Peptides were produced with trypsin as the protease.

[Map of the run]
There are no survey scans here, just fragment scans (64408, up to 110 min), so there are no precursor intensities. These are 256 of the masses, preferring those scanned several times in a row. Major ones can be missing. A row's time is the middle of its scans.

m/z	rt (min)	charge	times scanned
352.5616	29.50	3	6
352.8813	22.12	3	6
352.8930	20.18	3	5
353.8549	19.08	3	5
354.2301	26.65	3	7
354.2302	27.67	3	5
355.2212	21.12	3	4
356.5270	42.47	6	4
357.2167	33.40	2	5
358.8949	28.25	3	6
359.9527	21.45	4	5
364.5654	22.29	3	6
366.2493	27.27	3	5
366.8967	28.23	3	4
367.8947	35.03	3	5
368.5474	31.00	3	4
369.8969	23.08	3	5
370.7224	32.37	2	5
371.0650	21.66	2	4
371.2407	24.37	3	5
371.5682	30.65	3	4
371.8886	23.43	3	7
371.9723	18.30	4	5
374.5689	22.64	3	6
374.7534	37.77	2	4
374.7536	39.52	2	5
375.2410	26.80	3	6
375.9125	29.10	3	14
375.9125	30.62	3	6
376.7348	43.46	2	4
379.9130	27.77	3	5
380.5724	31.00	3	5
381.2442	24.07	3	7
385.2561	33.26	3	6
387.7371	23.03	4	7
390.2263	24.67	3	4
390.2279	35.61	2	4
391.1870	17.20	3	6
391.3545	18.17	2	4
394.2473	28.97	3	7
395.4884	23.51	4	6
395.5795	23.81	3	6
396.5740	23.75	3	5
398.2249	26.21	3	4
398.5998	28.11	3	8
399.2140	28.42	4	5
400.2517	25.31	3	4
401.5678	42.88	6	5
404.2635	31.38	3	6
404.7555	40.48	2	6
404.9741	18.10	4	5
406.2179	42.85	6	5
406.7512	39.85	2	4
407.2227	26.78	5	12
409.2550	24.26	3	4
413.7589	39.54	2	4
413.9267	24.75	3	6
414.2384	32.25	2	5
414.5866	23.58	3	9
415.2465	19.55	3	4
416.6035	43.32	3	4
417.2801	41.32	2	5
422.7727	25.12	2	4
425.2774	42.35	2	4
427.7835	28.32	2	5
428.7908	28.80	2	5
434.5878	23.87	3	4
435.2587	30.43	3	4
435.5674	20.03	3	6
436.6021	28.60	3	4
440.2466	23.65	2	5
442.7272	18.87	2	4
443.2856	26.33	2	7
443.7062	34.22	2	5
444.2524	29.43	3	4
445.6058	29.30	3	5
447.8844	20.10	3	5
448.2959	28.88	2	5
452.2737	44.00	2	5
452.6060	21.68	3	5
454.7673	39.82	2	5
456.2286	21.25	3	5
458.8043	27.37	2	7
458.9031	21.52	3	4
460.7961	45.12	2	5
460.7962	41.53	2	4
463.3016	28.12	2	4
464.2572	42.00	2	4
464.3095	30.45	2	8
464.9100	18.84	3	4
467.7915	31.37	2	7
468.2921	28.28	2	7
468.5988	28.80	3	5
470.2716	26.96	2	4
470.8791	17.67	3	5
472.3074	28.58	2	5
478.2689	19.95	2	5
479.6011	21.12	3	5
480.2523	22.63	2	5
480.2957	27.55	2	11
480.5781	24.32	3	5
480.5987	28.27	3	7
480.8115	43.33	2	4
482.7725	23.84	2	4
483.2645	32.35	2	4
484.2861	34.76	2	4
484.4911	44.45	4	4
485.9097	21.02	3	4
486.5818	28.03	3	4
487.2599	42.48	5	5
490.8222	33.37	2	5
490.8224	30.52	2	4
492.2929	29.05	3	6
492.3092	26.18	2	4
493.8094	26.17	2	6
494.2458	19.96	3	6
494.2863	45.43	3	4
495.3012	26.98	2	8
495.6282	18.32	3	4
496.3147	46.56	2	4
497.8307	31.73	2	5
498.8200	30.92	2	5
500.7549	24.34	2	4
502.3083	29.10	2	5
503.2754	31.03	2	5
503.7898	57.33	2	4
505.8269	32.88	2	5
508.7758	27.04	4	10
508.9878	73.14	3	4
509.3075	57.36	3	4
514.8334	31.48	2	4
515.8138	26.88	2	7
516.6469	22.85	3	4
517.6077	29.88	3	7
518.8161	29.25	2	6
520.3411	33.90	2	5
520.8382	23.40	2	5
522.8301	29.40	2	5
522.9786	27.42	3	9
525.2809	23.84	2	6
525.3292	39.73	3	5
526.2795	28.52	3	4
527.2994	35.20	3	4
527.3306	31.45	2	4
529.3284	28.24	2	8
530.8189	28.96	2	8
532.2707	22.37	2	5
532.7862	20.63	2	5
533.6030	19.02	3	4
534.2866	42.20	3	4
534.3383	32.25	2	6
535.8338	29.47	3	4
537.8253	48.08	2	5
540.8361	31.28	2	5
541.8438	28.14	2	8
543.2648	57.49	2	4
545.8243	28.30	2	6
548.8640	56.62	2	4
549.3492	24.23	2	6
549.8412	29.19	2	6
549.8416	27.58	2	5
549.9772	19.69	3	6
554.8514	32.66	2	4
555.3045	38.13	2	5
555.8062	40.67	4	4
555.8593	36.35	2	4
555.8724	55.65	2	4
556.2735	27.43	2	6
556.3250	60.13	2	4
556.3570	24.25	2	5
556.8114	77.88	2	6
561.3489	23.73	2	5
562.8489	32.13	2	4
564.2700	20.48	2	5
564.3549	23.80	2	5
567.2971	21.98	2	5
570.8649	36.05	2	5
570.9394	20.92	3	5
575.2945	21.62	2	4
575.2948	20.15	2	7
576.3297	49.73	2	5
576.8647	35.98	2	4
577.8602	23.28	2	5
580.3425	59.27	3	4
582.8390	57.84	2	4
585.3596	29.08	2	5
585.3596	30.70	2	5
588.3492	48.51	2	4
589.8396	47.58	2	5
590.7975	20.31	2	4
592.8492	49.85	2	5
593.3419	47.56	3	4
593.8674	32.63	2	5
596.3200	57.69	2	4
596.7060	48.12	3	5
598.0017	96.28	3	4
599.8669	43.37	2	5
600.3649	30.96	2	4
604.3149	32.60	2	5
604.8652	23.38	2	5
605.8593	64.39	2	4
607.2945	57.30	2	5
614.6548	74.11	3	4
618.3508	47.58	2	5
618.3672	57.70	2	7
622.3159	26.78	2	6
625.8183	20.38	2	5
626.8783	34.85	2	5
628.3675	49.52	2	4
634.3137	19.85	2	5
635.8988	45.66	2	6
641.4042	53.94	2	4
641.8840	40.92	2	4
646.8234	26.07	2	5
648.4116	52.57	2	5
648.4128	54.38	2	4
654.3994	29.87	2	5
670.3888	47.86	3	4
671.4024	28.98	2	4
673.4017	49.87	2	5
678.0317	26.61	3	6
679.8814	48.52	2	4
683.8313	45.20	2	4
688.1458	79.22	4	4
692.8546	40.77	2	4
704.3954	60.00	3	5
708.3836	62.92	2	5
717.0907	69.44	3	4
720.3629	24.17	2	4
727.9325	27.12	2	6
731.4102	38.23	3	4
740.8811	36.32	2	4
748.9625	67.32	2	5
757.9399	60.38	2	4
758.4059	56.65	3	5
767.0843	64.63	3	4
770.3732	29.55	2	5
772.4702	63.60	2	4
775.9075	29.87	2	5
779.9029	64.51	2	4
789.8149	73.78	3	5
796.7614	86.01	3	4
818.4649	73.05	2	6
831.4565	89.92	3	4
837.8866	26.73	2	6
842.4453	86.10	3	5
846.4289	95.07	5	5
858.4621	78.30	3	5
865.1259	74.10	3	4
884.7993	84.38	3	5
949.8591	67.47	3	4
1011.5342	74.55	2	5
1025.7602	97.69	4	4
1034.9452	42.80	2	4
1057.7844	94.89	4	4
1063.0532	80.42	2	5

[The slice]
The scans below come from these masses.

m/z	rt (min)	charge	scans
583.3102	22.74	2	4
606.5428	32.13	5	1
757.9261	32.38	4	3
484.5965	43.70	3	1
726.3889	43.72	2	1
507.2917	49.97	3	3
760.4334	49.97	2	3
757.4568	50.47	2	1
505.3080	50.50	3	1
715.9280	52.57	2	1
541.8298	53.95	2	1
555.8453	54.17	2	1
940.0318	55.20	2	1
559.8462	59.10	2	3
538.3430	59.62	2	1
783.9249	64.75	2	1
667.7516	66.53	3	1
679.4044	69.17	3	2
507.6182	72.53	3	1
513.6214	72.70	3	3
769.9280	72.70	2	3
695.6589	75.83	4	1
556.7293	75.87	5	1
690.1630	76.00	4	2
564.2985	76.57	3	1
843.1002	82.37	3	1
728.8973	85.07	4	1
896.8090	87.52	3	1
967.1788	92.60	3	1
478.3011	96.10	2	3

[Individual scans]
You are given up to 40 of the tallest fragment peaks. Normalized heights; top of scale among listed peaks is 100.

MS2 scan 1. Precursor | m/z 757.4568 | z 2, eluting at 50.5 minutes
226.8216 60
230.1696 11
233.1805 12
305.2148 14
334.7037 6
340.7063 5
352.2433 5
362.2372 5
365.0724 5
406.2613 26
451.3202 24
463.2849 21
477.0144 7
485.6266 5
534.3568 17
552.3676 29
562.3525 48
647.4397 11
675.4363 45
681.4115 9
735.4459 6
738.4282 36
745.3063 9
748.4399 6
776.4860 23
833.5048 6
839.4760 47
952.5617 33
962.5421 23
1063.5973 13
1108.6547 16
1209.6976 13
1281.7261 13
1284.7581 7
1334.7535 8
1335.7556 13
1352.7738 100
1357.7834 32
Potential peptides:
1. [TMTpro]-TGVITGETK[TMTpro]: confident
Peak identities:
ion	m/z
whole tag	305.21
b1	406.26
y1	451.32
b2	463.28
a3	534.36
y2	552.37
b3	562.35
a4	647.44
b4	675.44
y3	681.41
y4	738.43
b5	776.49
b6	833.50
y5	839.48
y6	952.56
b7	962.54
b8	1063.60
y8	1108.65

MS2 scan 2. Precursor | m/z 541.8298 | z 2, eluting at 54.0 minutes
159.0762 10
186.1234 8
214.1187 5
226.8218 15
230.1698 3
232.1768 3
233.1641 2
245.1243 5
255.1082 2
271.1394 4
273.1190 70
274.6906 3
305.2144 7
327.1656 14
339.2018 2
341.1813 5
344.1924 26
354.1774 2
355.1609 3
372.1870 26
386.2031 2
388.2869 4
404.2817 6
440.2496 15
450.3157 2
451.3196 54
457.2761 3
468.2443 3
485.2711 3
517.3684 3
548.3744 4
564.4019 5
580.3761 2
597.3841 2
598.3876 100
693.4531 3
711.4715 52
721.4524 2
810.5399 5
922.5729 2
Potential peptides:
1. TGNVIFK[TMTpro]: confident
Peak identities:
ion	m/z
b2	159.08
int. NV-28	186.12
int. NV	214.12
a3	245.12
b3-18	255.11
int. GNV	271.14
b3	273.12
whole tag	305.21
a4	344.19
b4-18	354.18
b4-17	355.16
b4	372.19
y1	451.32
a5	457.28
b5-17	468.24
b5	485.27
y2-18	580.38
y2	598.39
y3	711.47
y4	810.54

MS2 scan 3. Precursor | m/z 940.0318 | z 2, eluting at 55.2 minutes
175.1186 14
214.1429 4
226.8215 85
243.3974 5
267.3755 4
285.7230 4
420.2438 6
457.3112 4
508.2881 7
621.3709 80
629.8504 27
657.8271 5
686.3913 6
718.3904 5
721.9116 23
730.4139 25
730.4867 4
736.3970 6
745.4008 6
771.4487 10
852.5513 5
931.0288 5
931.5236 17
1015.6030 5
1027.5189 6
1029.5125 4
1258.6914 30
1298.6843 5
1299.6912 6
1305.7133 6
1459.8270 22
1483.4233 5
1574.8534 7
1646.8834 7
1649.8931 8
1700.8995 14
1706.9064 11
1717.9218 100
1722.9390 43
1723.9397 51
Potential peptides:
1. [TMTpro]-DK[TMTpro]YQDIAVYR: confident
Peak identities:
ion	m/z
y1	175.12
b1	420.24
y4	508.29
y5	621.37
b5^2	629.85
b6^2	686.39
y6-18	718.39
b7^2	721.91
y9^2	730.41
y6	736.40
b8^2	771.45
b2	852.55
prec-18^2	931.03
prec-17^2	931.52
b3	1015.60
y8	1027.52
b5	1258.69
y9	1459.83

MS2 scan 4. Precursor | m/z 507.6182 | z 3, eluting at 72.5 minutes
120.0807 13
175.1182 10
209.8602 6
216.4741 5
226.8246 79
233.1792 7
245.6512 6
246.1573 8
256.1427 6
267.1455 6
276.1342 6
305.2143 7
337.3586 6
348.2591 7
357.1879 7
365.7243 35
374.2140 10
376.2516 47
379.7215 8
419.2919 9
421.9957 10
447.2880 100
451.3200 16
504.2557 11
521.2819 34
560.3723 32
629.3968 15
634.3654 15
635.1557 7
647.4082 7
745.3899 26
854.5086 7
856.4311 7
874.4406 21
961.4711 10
Potential peptides:
1. [TMTpro]-AALSE[Dehydrated]ELFQAR: tentative
2. [TMTpro]-AALSEE[Dehydrated]LFQAR: tentative
Peak identities under the best match:
ion	m/z
Imm-F	120.08
y1	175.12
y2	246.16
int. FQ	276.13
whole tag	305.21
a1	348.26
y3-17	357.19
y3	374.21
b1	376.25
a2	419.29
b2	447.29
y4-17	504.26
y4	521.28
b3	560.37
b4-18	629.40
y5	634.37
b4	647.41
y7-18	856.43
y7	874.44
y8	961.47

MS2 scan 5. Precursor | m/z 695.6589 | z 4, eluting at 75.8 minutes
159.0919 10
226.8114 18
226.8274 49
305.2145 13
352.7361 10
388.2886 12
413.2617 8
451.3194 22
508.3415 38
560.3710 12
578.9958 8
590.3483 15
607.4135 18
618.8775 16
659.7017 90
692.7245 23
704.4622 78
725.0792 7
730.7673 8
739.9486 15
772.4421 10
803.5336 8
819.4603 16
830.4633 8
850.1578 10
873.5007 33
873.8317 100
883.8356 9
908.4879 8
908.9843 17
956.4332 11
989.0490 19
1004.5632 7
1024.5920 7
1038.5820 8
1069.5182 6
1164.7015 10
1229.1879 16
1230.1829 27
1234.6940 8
Potential peptides:
1. [TMTpro]-GLDVK[TMTpro]DLEHPIEVPVGK[TMTpro] plus a sodium ion in place of a proton (+21.982 Da), site not determined: fairly confident
Peak identities:
ion	m/z
whole tag	305.21
y4^2	352.74
y1	451.32
y2	508.34
b3	590.35
y3	607.41
b6^2	618.88
b12^3	659.70
b13^3	692.72
y4	704.46
b14^3	725.08
y14^3	730.77
b8^2	739.95
y11^2	772.44
y5	803.53
b12^2	989.05
b13^2	1038.58
y8	1164.70

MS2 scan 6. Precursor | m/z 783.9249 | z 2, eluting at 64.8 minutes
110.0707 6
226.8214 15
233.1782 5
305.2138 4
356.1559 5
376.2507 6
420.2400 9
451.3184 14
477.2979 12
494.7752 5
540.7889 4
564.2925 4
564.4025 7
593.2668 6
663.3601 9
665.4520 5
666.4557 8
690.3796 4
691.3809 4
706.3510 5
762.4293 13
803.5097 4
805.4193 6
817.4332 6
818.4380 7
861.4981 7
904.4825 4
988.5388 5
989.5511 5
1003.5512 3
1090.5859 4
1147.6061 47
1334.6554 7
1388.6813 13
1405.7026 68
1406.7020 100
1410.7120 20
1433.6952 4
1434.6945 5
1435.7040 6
Potential peptides:
1. [TMTpro]-DGSVVVLGYTD[Dehydrated]R: tentative
2. [TMTpro]-DGSVVVLGYT[Dehydrated]DR: tentative
Peak identities under the best match:
ion	m/z
whole tag	305.21
y3-17	356.16
b1	420.24
b3	564.29
y5	593.27
b4	663.36
y6	706.35
b5	762.43
y7	805.42
b6	861.50
y8	904.48
y9	1003.55
y10	1090.59
y11	1147.61

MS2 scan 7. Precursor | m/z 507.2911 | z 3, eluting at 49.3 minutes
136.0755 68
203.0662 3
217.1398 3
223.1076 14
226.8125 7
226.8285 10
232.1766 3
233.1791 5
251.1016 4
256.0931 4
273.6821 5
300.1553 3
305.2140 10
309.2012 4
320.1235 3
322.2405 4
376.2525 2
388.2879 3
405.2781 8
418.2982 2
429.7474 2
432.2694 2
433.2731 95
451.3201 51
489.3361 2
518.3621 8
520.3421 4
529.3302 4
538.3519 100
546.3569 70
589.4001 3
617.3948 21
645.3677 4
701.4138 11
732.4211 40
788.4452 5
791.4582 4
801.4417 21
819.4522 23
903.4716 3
Potential peptides:
1. [TMTpro]-QLADSYSK[TMTpro]: confident
Peak identities:
ion	m/z
Imm-Y	136.08
int. DS	203.07
int. SY-28	223.11
int. SY	251.10
int. LAD	300.16
whole tag	305.21
a1	405.28
b1	433.27
y1	451.32
a2	518.36
y2-18	520.34
b2-17	529.33
y2	538.35
b2	546.36
a3	589.40
b3	617.39
y3	701.41
b4	732.42
y4	788.45
a5	791.46
b5-18	801.44
b5	819.45
y5	903.47

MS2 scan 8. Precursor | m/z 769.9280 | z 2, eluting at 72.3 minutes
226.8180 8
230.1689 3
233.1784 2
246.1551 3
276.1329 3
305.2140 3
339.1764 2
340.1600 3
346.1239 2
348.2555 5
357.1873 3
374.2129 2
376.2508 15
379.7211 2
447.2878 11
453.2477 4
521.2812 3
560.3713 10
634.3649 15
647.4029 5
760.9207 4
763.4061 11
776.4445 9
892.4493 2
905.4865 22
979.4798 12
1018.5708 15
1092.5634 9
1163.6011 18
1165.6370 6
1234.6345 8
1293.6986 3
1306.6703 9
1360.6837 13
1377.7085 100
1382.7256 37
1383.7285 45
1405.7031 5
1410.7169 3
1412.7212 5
Potential peptides:
1. [TMTpro]-AALSEELFQAR: confident
Peak identities:
ion	m/z
y2	246.16
int. FQ	276.13
whole tag	305.21
int. SEE	346.12
a1	348.26
y3-17	357.19
y3	374.21
b1	376.25
b2	447.29
y4	521.28
b3	560.37
y5	634.36
b4	647.40
prec-18^2	760.92
y6	763.41
b5	776.44
y7	892.45
b6	905.49
y8	979.48
b7	1018.57
y9	1092.56
y10	1163.60
b8	1165.64
b9	1293.70

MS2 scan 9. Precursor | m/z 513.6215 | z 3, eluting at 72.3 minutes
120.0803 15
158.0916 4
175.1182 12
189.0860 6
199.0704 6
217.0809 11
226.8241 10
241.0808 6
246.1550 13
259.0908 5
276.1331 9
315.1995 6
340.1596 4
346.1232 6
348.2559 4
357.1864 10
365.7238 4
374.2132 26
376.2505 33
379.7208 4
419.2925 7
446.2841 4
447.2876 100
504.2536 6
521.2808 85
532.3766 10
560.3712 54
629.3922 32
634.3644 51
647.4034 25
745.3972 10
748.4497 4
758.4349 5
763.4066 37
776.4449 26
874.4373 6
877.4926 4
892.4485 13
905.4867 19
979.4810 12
Same neutral mass as scan 8, in a different charge state and at about the same time. Shared peaks include that scan's b6, y2, y3, y4, y5, y6, y7 and y8.
Potential peptides:
1. [TMTpro]-AALSEELFQAR: confident
Peak identities:
ion	m/z
Imm-F	120.08
y1-17	158.09
y1	175.12
int. SE-28	189.09
int. SE-18	199.07
int. SE	217.08
int. EE-18	241.08
y2	246.16
int. EE	259.09
int. FQ	276.13
int. SEE	346.12
a1	348.26
y3-17	357.19
y3	374.21
b1	376.25
a2	419.29
b2	447.29
y4-17	504.25
y4	521.28
a3	532.38
b3	560.37
b4-18	629.39
y5	634.36
b4	647.40
y6-18	745.40
a5	748.45
b5-18	758.43
y6	763.41
b5	776.44
y7-18	874.44
a6	877.49
y7	892.45
b6	905.49
y8	979.48

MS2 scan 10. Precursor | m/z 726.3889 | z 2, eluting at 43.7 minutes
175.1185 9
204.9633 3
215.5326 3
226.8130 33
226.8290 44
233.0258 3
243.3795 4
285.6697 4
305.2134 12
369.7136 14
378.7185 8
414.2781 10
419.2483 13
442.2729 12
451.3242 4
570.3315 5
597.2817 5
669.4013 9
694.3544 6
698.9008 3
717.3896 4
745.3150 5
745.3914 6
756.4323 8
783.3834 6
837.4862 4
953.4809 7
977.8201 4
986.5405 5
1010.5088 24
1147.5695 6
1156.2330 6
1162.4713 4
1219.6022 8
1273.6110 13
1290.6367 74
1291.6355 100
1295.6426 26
Potential peptides:
1. [TMTpro]-HGAVSVMQYR: confident
Peak identities:
ion	m/z
y1	175.12
whole tag	305.21
b5-18^2	369.71
b5^2	378.72
a1	414.28
b6-18^2	419.25
b1	442.27
b3	570.33
y4	597.28
b4	669.40
prec-18^2	717.39
b5	756.43
y6	783.38
b6-18	837.49
y8	953.48
b7	986.54
y9	1010.51

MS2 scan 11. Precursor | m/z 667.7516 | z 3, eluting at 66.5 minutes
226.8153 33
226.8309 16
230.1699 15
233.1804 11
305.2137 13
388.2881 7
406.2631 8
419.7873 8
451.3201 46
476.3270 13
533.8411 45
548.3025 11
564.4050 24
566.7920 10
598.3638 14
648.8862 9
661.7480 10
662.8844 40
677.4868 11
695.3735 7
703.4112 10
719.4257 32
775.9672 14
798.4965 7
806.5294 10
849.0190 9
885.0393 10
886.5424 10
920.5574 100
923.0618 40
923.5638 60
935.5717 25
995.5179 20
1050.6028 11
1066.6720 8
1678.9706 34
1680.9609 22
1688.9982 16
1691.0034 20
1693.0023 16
Potential peptides:
1. [TMTpro]-TK[TMTpro]IDEELLK[TMTpro]: confident
Peak identities:
ion	m/z
whole tag	305.21
b1	406.26
b2^2	419.79
y1	451.32
b3^2	476.33
b4^2	533.84
y2	564.41
b5^2	598.36
prec-18^3	661.75
b6^2	662.88
y3	677.49
b7^2	719.43
b8^2	775.97
y8^2	798.50
y4	806.53
y5	935.57
y6	1050.60
b4	1066.67

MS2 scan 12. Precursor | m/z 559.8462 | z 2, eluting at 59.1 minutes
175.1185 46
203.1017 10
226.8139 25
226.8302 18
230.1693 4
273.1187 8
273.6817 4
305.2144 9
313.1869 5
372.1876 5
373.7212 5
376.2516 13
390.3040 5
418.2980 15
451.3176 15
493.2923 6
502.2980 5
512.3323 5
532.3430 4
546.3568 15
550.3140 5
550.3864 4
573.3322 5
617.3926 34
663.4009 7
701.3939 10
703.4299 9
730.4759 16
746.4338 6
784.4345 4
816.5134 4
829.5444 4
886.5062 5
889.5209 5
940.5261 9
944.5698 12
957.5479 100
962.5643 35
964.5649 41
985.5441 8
Potential peptides:
1. [TMTpro]-IQAIVDR: confident
Peak identities:
ion	m/z
y1	175.12
y2-17	273.12
whole tag	305.21
int. QAI	313.19
y3-17	372.19
a1	390.30
b1	418.30
y4	502.30
b2	546.36
y5	573.33
b3	617.39
y6	701.39
b4	730.48
b5	829.54
b6	944.57

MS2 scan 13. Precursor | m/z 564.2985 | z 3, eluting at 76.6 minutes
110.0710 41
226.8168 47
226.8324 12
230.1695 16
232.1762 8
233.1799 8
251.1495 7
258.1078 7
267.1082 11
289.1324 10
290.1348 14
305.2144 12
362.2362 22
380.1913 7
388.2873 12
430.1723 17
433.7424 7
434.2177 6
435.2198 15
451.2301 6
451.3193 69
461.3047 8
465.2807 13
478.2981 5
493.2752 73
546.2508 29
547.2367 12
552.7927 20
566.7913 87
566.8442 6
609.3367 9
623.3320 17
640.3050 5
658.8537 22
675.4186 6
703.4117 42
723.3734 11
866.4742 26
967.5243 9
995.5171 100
Potential peptides:
1. [TMTpro]-GMPLYEHIAELN: confident
Peak identities:
ion	m/z
Imm-H	110.07
int. HI	251.15
int. EH	267.11
whole tag	305.21
b1	362.24
int. EHI	380.19
int. YEH	430.17
int. EHIA	451.23
a2	465.28
b2	493.28
b7^2	566.79
b8^2	623.33
int. PLYEH	640.31
b9^2	658.85
a4	675.42
b4	703.41
b10^2	723.37
b5	866.47
a6	967.52
b6	995.52

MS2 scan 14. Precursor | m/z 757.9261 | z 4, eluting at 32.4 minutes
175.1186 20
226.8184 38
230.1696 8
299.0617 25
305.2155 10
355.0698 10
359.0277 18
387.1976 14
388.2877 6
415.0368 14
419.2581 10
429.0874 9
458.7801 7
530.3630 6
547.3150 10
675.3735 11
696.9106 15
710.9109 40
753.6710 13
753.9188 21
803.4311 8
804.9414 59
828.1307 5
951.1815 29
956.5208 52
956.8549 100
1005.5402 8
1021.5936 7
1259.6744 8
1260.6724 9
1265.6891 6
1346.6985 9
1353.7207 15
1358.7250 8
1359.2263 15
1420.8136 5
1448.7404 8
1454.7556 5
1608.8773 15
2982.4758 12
Potential peptides:
1. [TMTpro]-NQQQGQK[TMTpro]PPQNQQPK[TMTpro]PDR: fairly confident
Peak identities:
ion	m/z
y1	175.12
whole tag	305.22
y3	387.20
b1	419.26
y5^2	458.78
b2	547.32
b3	675.37
b7^2	710.91
prec-17^4	753.67
prec-17^4+i	753.92
b4	803.43
y11^2	804.94
y16^3	828.13
b7	1420.81
y11	1608.88

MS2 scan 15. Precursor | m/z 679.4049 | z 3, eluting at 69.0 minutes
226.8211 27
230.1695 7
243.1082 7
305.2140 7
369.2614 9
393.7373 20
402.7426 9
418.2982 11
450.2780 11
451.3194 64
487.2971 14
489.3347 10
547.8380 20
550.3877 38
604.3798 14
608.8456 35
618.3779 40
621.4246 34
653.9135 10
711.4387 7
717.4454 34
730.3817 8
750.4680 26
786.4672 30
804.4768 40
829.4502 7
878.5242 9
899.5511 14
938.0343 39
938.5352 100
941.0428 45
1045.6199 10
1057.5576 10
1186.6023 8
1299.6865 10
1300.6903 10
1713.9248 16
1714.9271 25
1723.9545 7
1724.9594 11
Potential peptides:
1. [TMTpro]-K[TMTpro]IEDLVNEQIAR: fairly confident
Peak identities:
ion	m/z
whole tag	305.21
b1^2	369.26
y4	487.30
b4^2	547.84
b5^2	604.38
b6^2	653.91
y6	730.38
y7	829.45
y9	1057.56
y10	1186.60
y11	1299.69
y11+i	1300.69

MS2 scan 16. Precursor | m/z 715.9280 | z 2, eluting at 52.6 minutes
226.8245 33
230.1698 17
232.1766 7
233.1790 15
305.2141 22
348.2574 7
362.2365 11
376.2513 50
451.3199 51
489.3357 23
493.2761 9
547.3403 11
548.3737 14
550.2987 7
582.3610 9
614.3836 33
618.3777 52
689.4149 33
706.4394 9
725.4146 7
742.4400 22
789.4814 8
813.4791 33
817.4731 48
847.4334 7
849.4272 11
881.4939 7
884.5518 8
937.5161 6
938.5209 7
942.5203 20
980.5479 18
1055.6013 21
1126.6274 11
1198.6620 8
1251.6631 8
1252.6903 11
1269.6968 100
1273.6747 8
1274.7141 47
Potential peptides:
1. [TMTpro]-ALEAQYK[TMTpro]: confident
Peak identities:
ion	m/z
whole tag	305.21
a1	348.26
b1	376.25
y1	451.32
b2	489.34
y2	614.38
b3	618.38
b4	689.41
y3-17	725.41
y3	742.44
a5	789.48
y4	813.48
b5	817.47
y5	942.52
y6	1055.60

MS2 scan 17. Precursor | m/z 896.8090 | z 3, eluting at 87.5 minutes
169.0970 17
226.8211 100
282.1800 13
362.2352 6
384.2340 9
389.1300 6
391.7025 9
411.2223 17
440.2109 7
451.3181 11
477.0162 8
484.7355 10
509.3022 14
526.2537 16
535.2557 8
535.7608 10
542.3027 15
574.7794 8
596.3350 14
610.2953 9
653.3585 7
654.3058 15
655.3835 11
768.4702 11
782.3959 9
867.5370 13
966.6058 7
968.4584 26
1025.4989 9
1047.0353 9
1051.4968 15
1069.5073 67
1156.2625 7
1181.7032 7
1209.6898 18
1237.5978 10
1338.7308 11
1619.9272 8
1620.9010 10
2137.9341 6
Potential peptides:
1. [TMTpro]-GFSGEDATPALEGADVVLIS[Dehydrated]AGVAR: tentative
Peak identities:
ion	m/z
int. PA	169.10
int. PAL	282.18
b1	362.24
y4-18	384.23
int. SGED	389.13
int. PALE	411.22
b2	509.30
y6	542.30
b3	596.34
b4	653.36
y7	655.38
y8	768.47
b5	782.40
y9	867.54
y10	966.61
b7	968.46
y22^2	1047.04
b8-18	1051.50
b8	1069.51
y13	1209.69
b10	1237.60
y14	1338.73

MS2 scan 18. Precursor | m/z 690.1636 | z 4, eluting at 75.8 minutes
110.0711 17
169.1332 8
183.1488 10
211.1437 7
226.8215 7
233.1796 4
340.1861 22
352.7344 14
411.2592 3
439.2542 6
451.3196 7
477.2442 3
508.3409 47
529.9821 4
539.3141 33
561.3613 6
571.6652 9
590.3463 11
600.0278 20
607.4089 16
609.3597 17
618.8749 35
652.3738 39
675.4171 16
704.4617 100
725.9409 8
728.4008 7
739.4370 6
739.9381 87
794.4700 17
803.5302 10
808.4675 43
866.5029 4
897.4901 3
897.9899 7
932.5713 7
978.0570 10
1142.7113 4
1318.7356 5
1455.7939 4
Relative to scan 5, this peptide measures about 21.98 Da lighter. Shared peaks include scan 5's b6^2, b8^2, y1, y2, y3, y4, y4^2 and y5. Moved by the same mass, divided by the ion's charge: that scan's b12^2 to 978.06, b12^3 to 652.37, y8 to 1142.71.
Potential peptides:
1. [TMTpro]-GLDVK[TMTpro]DLEHPIEVPVGK[TMTpro]: confident
Peak identities:
ion	m/z
Imm-H	110.07
int. PI-28	183.15
int. PI	211.14
int. PIE	340.19
y4^2	352.73
int. PIEV	439.25
y1	451.32
int. LEHP	477.24
y2	508.34
b9^3	539.31
b5^2	561.36
b10^3	571.67
b3	590.35
y3	607.41
b11^3	609.36
b6^2	618.87
b12^3	652.37
b7^2	675.42
y4	704.46
b8^2	739.94
y5	803.53
b9^2	808.47
y6	932.57
b12^2	978.06
y8	1142.71

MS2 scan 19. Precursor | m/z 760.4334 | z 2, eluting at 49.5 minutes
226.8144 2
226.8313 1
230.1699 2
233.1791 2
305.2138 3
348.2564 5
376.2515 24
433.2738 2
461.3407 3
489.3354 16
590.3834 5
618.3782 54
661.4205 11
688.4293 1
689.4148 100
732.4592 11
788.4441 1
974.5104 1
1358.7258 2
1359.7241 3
Potential peptides:
1. [TMTpro]-QLADSYSK[TMTpro]: fairly confident
Peak identities:
ion	m/z
whole tag	305.21
b1	433.27
y4	788.44
y6	974.51

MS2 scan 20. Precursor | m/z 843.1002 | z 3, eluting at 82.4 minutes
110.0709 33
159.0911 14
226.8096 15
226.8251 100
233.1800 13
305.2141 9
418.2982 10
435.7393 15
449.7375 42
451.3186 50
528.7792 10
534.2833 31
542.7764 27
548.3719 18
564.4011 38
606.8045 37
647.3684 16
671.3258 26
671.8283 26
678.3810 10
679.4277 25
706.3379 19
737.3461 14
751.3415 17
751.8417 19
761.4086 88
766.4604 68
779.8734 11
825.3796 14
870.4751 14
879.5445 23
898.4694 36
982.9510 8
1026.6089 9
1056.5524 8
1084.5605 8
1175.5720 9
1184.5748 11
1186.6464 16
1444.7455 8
Potential peptides:
1. [TMTpro]-NDINHWQEC[Carbamidomethyl]FISDLK[TMTpro]: confident
Peak identities:
ion	m/z
Imm-H	110.07
Imm-W	159.09
whole tag	305.21
b5^2	449.74
y1	451.32
b2	534.28
b6^2	542.78
y2	564.40
b7^2	606.80
b3	647.37
b8^2	671.33
b8^2+i	671.83
y3	679.43
b9^2	751.34
b9^2+i	751.84
b4	761.41
y4	766.46
a5	870.48
y5	879.54
b5	898.47
y6	1026.61
y7	1186.65

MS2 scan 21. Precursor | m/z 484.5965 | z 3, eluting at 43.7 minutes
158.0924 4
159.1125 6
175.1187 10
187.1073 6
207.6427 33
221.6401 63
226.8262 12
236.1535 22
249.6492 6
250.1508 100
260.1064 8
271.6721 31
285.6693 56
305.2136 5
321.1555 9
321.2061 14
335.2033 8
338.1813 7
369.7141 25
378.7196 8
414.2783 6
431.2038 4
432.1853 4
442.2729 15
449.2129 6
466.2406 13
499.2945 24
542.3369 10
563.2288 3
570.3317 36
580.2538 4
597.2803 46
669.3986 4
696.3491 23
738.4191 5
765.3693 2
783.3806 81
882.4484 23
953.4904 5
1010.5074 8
Same neutral mass as scan 10, in a different charge state and at about the same time. Shared peaks include scan 10's b3, b4, b5^2, y1, y4, y6, y8 and y9.
Potential peptides:
1. [TMTpro]-HGAVSVMQYR: confident
Peak identities:
ion	m/z
y1-17	158.09
int. VS-28	159.11
y1	175.12
int. VS	187.11
b1^2	221.64
b2^2	250.15
int. MQ	260.11
b3^2	285.67
whole tag	305.21
y2-17	321.16
b4^2	335.20
y2	338.18
b5-18^2	369.71
b5^2	378.72
a1	414.28
b1	442.27
y3-17	449.21
y3	466.24
b2	499.29
a3	542.34
b3	570.33
y4-17	580.25
y4	597.28
b4	669.40
y5	696.35
b5-18	738.42
y6-18	765.37
y6	783.38
y7	882.45
y8	953.49
y9	1010.51

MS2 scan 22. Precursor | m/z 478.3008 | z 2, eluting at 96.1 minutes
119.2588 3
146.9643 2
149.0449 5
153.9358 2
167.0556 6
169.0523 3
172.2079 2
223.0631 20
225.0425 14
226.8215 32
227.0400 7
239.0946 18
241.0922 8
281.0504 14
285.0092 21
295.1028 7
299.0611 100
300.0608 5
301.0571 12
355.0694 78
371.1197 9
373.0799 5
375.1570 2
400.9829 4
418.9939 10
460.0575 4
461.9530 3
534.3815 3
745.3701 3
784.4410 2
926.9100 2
Potential peptides: no confident match

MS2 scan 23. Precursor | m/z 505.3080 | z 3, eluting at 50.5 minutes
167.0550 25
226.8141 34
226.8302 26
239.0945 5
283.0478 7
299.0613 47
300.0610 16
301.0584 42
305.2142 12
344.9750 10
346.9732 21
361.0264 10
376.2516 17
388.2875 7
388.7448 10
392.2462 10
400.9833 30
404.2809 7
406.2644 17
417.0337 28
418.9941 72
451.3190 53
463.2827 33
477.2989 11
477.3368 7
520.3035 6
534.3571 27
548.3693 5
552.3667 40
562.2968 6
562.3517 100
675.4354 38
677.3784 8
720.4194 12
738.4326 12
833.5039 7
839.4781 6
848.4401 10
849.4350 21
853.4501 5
The same neutral mass as scan 1, at another charge and at about the same time. Recurring here: scan 1's b2, b3, b4, b6, y1, y2, y4 and y5.
Potential peptides:
1. [TMTpro]-TGVITGETK[TMTpro]: confident
Peak identities:
ion	m/z
whole tag	305.21
b1	406.26
y1	451.32
b2	463.28
a3	534.36
y2	552.37
b3	562.35
b4	675.44
y4-18	720.42
y4	738.43
b6	833.50
y5	839.48

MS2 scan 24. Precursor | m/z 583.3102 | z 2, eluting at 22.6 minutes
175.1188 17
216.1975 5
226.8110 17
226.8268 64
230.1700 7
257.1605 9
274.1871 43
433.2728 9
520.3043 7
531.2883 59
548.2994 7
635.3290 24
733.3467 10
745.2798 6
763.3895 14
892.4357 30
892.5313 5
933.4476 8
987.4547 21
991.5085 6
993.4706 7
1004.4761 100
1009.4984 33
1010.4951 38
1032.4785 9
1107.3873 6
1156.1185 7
Potential peptides:
1. [TMTpro]-QSDQQ[Deamidated]VR: confident
Peak identities:
ion	m/z
y1	175.12
y2-17	257.16
y2	274.19
b1	433.27
b2	520.30
y4	531.29
b3	635.33
y6	733.35
b4	763.39
b5	892.44
b6	991.51

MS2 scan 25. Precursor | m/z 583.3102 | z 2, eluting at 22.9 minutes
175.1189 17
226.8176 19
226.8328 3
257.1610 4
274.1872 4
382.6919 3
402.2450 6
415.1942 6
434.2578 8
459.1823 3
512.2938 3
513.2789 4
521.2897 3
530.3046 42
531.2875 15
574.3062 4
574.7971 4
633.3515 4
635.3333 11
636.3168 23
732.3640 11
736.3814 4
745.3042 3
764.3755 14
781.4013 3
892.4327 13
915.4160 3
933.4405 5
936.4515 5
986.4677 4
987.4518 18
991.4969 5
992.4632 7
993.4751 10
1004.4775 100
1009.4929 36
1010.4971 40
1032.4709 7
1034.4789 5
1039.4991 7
Same precursor as scan 24 and at about the same time. A modification may sit on another residue here, which would move the fragments between the two sites. The peaks in common include scan 24's b5, b6, y1 and y2.
Potential peptides:
1. [TMTpro]-Q[Deamidated]SDQQVR: confident
Peak identities:
ion	m/z
y1	175.12
y2-17	257.16
y2	274.19
y3	402.25
b1	434.26
int. SDQQ	459.18
y4-18	512.29
y4-17	513.28
b2	521.29
y4	530.30
prec-18^2	574.31
prec-17^2	574.80
b3	636.32
y6	732.36
a4	736.38
b4	764.38
b5	892.43
b6	991.50

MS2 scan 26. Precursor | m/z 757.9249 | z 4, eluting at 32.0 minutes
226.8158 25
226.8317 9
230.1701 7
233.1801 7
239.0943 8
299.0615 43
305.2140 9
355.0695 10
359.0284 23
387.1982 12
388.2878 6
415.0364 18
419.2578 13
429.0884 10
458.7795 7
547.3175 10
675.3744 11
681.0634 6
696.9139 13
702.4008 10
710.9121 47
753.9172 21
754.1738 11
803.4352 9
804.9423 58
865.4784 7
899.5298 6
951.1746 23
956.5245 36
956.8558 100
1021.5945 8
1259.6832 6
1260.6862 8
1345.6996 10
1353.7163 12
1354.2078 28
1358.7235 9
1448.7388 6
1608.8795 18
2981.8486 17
Same precursor as scan 14 and at about the same time. Recurring here: scan 14's b2, b3, b4, b7^2, y3, y5^2, y11 and y11^2.
Potential peptides:
1. [TMTpro]-NQQQGQK[TMTpro]PPQNQQPK[TMTpro]PDR: fairly confident
Peak identities:
ion	m/z
whole tag	305.21
y3	387.20
b1	419.26
y5^2	458.78
b2	547.32
b3	675.37
y12^3	681.06
b7-17^2	702.40
b7^2	710.91
b4	803.44
y11^2	804.94
y5-17	899.53
y11	1608.88

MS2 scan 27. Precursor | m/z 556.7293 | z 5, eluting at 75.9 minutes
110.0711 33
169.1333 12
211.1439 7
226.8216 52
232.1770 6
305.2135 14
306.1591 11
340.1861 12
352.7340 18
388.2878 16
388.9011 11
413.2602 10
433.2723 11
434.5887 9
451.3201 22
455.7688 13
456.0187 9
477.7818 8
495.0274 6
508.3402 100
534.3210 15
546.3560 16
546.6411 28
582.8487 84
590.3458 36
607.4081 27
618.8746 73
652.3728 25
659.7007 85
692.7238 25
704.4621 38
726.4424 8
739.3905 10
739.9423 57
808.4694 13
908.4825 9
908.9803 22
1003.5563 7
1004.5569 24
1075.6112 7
The same neutral mass as scan 5, at another charge and at about the same time. Shared peaks include that scan's b8^2, b12^3, b13^3, y1, y2, y3, y4 and y4^2.
Potential peptides:
1. [TMTpro]-GLDVK[TMTpro]DLEHPIEVPVGK[TMTpro] and a sodium ion in place of a proton (+21.982 Da), position not fixed by the fragments: fairly confident
Peak identities:
ion	m/z
Imm-H	110.07
int. PI	211.14
whole tag	305.21
y4^2	352.73
y9^3	434.59
y1	451.32
y6^2	477.78
y2	508.34
y7^2	534.32
y8^2	582.85
b3	590.35
y3	607.41
b6^2	618.87
b12^3	659.70
b13^3	692.72
y4	704.46
b8^2	739.94
b9^2	808.47

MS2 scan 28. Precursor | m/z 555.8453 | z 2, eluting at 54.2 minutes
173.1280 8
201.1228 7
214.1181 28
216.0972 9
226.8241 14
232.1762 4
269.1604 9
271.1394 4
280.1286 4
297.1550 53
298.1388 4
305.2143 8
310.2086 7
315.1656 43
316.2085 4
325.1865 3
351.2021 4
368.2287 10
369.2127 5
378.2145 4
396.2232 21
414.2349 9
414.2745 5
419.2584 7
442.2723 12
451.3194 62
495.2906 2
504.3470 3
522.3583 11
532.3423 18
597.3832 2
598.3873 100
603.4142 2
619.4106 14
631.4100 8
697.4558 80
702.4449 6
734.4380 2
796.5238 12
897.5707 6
Potential peptides:
1. VNTVVFK[TMTpro]: confident
Peak identities:
ion	m/z
int. TV-28	173.13
int. TV	201.12
b2	214.12
int. NT	216.10
b3-18	297.16
b3-17	298.14
whole tag	305.21
b3	315.17
b4-18	396.22
b4	414.23
y1	451.32
b5-18	495.29
y2	598.39
y3	697.46
y4	796.52
y5	897.57

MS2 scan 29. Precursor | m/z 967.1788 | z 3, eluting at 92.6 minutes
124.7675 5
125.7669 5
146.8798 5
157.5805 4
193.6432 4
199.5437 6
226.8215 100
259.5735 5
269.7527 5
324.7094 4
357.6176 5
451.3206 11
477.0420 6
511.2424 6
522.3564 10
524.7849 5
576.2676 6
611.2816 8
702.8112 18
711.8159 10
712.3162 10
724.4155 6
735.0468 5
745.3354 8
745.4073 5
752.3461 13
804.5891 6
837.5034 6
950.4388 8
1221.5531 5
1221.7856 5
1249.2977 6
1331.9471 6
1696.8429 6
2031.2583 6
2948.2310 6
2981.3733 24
Potential peptides:
1. [TMTpro]-NDEGTEAEANSVIALLMLDSAK[TMTpro]: fairly confident
Peak identities:
ion	m/z
y1	451.32
y2	522.36
y4	724.42
y5	837.50
b6	950.44
b9	1221.55

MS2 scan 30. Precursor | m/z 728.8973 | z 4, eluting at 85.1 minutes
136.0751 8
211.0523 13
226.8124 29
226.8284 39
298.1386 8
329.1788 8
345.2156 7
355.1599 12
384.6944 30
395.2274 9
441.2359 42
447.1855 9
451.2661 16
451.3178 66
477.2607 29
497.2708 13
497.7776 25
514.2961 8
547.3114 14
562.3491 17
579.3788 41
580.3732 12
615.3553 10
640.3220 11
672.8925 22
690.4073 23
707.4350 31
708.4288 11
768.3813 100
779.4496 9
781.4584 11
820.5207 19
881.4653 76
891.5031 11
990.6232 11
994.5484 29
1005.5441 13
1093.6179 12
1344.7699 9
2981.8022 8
Potential peptides:
1. [TMTpro]-GDYQIIVESMQPAGEGLLQQK[TMTpro]: confident
Peak identities:
ion	m/z
Imm-Y	136.08
int. PAGE	355.16
int. VESM	447.19
y1	451.32
b2	477.26
y2-17	562.35
y2	579.38
y9-18^2	615.36
b3	640.32
y10^2	672.89
y3-17	690.41
y3	707.44
b4	768.38
y4	820.52
b5	881.47
y6	990.62
b6	994.55
b7	1093.62
y10	1344.77

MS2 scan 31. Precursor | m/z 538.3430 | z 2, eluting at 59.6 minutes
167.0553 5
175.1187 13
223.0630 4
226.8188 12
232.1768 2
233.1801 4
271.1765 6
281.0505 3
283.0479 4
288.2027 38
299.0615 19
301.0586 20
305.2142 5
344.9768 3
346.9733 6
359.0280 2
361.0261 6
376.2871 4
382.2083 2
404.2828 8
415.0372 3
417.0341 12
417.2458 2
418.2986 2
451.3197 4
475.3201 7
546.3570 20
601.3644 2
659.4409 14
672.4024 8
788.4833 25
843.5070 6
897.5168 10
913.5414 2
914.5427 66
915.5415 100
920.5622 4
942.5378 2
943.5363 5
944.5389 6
Potential peptides:
1. [TMTpro]-VAAIEIR: confident
Peak identities:
ion	m/z
y1	175.12
y2-17	271.18
y2	288.20
whole tag	305.21
a1	376.29
b1	404.28
y3	417.25
b2	475.32
b3	546.36
y5	601.36
b4	659.44
y6	672.40
b5	788.48

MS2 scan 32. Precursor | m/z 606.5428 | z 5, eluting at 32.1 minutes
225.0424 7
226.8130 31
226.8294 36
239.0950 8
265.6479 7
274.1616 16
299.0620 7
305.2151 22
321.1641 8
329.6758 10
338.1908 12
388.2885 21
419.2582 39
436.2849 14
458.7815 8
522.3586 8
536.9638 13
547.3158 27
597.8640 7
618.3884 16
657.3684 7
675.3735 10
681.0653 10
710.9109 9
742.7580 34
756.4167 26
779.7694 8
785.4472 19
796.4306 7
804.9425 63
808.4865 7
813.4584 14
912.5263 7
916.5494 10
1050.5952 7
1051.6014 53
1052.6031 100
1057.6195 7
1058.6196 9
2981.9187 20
The same neutral mass as scan 14, at another charge and at about the same time. Recurring here: scan 14's b1, b2, b3, b7^2, y5^2 and y11^2.
Potential peptides:
1. [TMTpro]-NQQQGQK[TMTpro]PPQNQQPK[TMTpro]PDR: fairly confident
Peak identities:
ion	m/z
whole tag	305.22
b1	419.26
y5^2	458.78
y11^3	536.96
b2	547.32
int. GQK[TMTpro]	618.39
b3-18	657.37
b3	675.37
y12^3	681.07
b7^2	710.91
y14^3	742.76
y10^2	756.42
y15^3	785.45
y11-17^2	796.43
y11^2	804.94
y5	916.55

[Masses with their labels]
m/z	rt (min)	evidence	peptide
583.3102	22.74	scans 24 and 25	[TMTpro]-Q[Deamidated]SDQQVR
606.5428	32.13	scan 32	[TMTpro]-NQQQGQK[TMTpro]PPQNQQPK[TMTpro]PDR
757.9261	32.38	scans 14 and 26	[TMTpro]-NQQQGQK[TMTpro]PPQNQQPK[TMTpro]PDR
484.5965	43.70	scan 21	[TMTpro]-HGAVSVMQYR
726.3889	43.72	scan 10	[TMTpro]-HGAVSVMQYR
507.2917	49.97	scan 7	[TMTpro]-QLADSYSK[TMTpro]
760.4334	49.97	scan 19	[TMTpro]-QLADSYSK[TMTpro]
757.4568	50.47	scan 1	[TMTpro]-TGVITGETK[TMTpro]
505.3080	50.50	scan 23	[TMTpro]-TGVITGETK[TMTpro]
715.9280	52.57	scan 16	[TMTpro]-ALEAQYK[TMTpro]
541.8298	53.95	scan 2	TGNVIFK[TMTpro]
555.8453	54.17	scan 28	VNTVVFK[TMTpro]
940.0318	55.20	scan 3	[TMTpro]-DK[TMTpro]YQDIAVYR
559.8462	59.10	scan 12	[TMTpro]-IQAIVDR
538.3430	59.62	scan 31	[TMTpro]-VAAIEIR
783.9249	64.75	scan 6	[TMTpro]-DGSVVVLGYTD[Dehydrated]R (site uncertain)
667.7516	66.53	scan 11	[TMTpro]-TK[TMTpro]IDEELLK[TMTpro]
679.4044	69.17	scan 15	[TMTpro]-K[TMTpro]IEDLVNEQIAR
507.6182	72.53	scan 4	[TMTpro]-AALSE[Dehydrated]ELFQAR (site uncertain)
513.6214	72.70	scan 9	[TMTpro]-AALSEELFQAR
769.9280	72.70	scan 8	[TMTpro]-AALSEELFQAR
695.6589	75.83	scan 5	[TMTpro]-GLDVK[TMTpro]DLEHPIEVPVGK[TMTpro], carrying a sodium ion in place of a proton (+21.982 Da) at an undetermined site
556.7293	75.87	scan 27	[TMTpro]-GLDVK[TMTpro]DLEHPIEVPVGK[TMTpro] + a sodium ion in place of a proton (+21.982 Da) (site open)
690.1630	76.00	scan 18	[TMTpro]-GLDVK[TMTpro]DLEHPIEVPVGK[TMTpro]
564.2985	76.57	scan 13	[TMTpro]-GMPLYEHIAELN
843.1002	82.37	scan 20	[TMTpro]-NDINHWQEC[Carbamidomethyl]FISDLK[TMTpro]
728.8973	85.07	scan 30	[TMTpro]-GDYQIIVESMQPAGEGLLQQK[TMTpro]
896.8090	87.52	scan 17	[TMTpro]-GFSGEDATPALEGADVVLIS[Dehydrated]AGVAR (only a guess)
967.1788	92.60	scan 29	[TMTpro]-NDEGTEAEANSVIALLMLDSAK[TMTpro]
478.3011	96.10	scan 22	unknown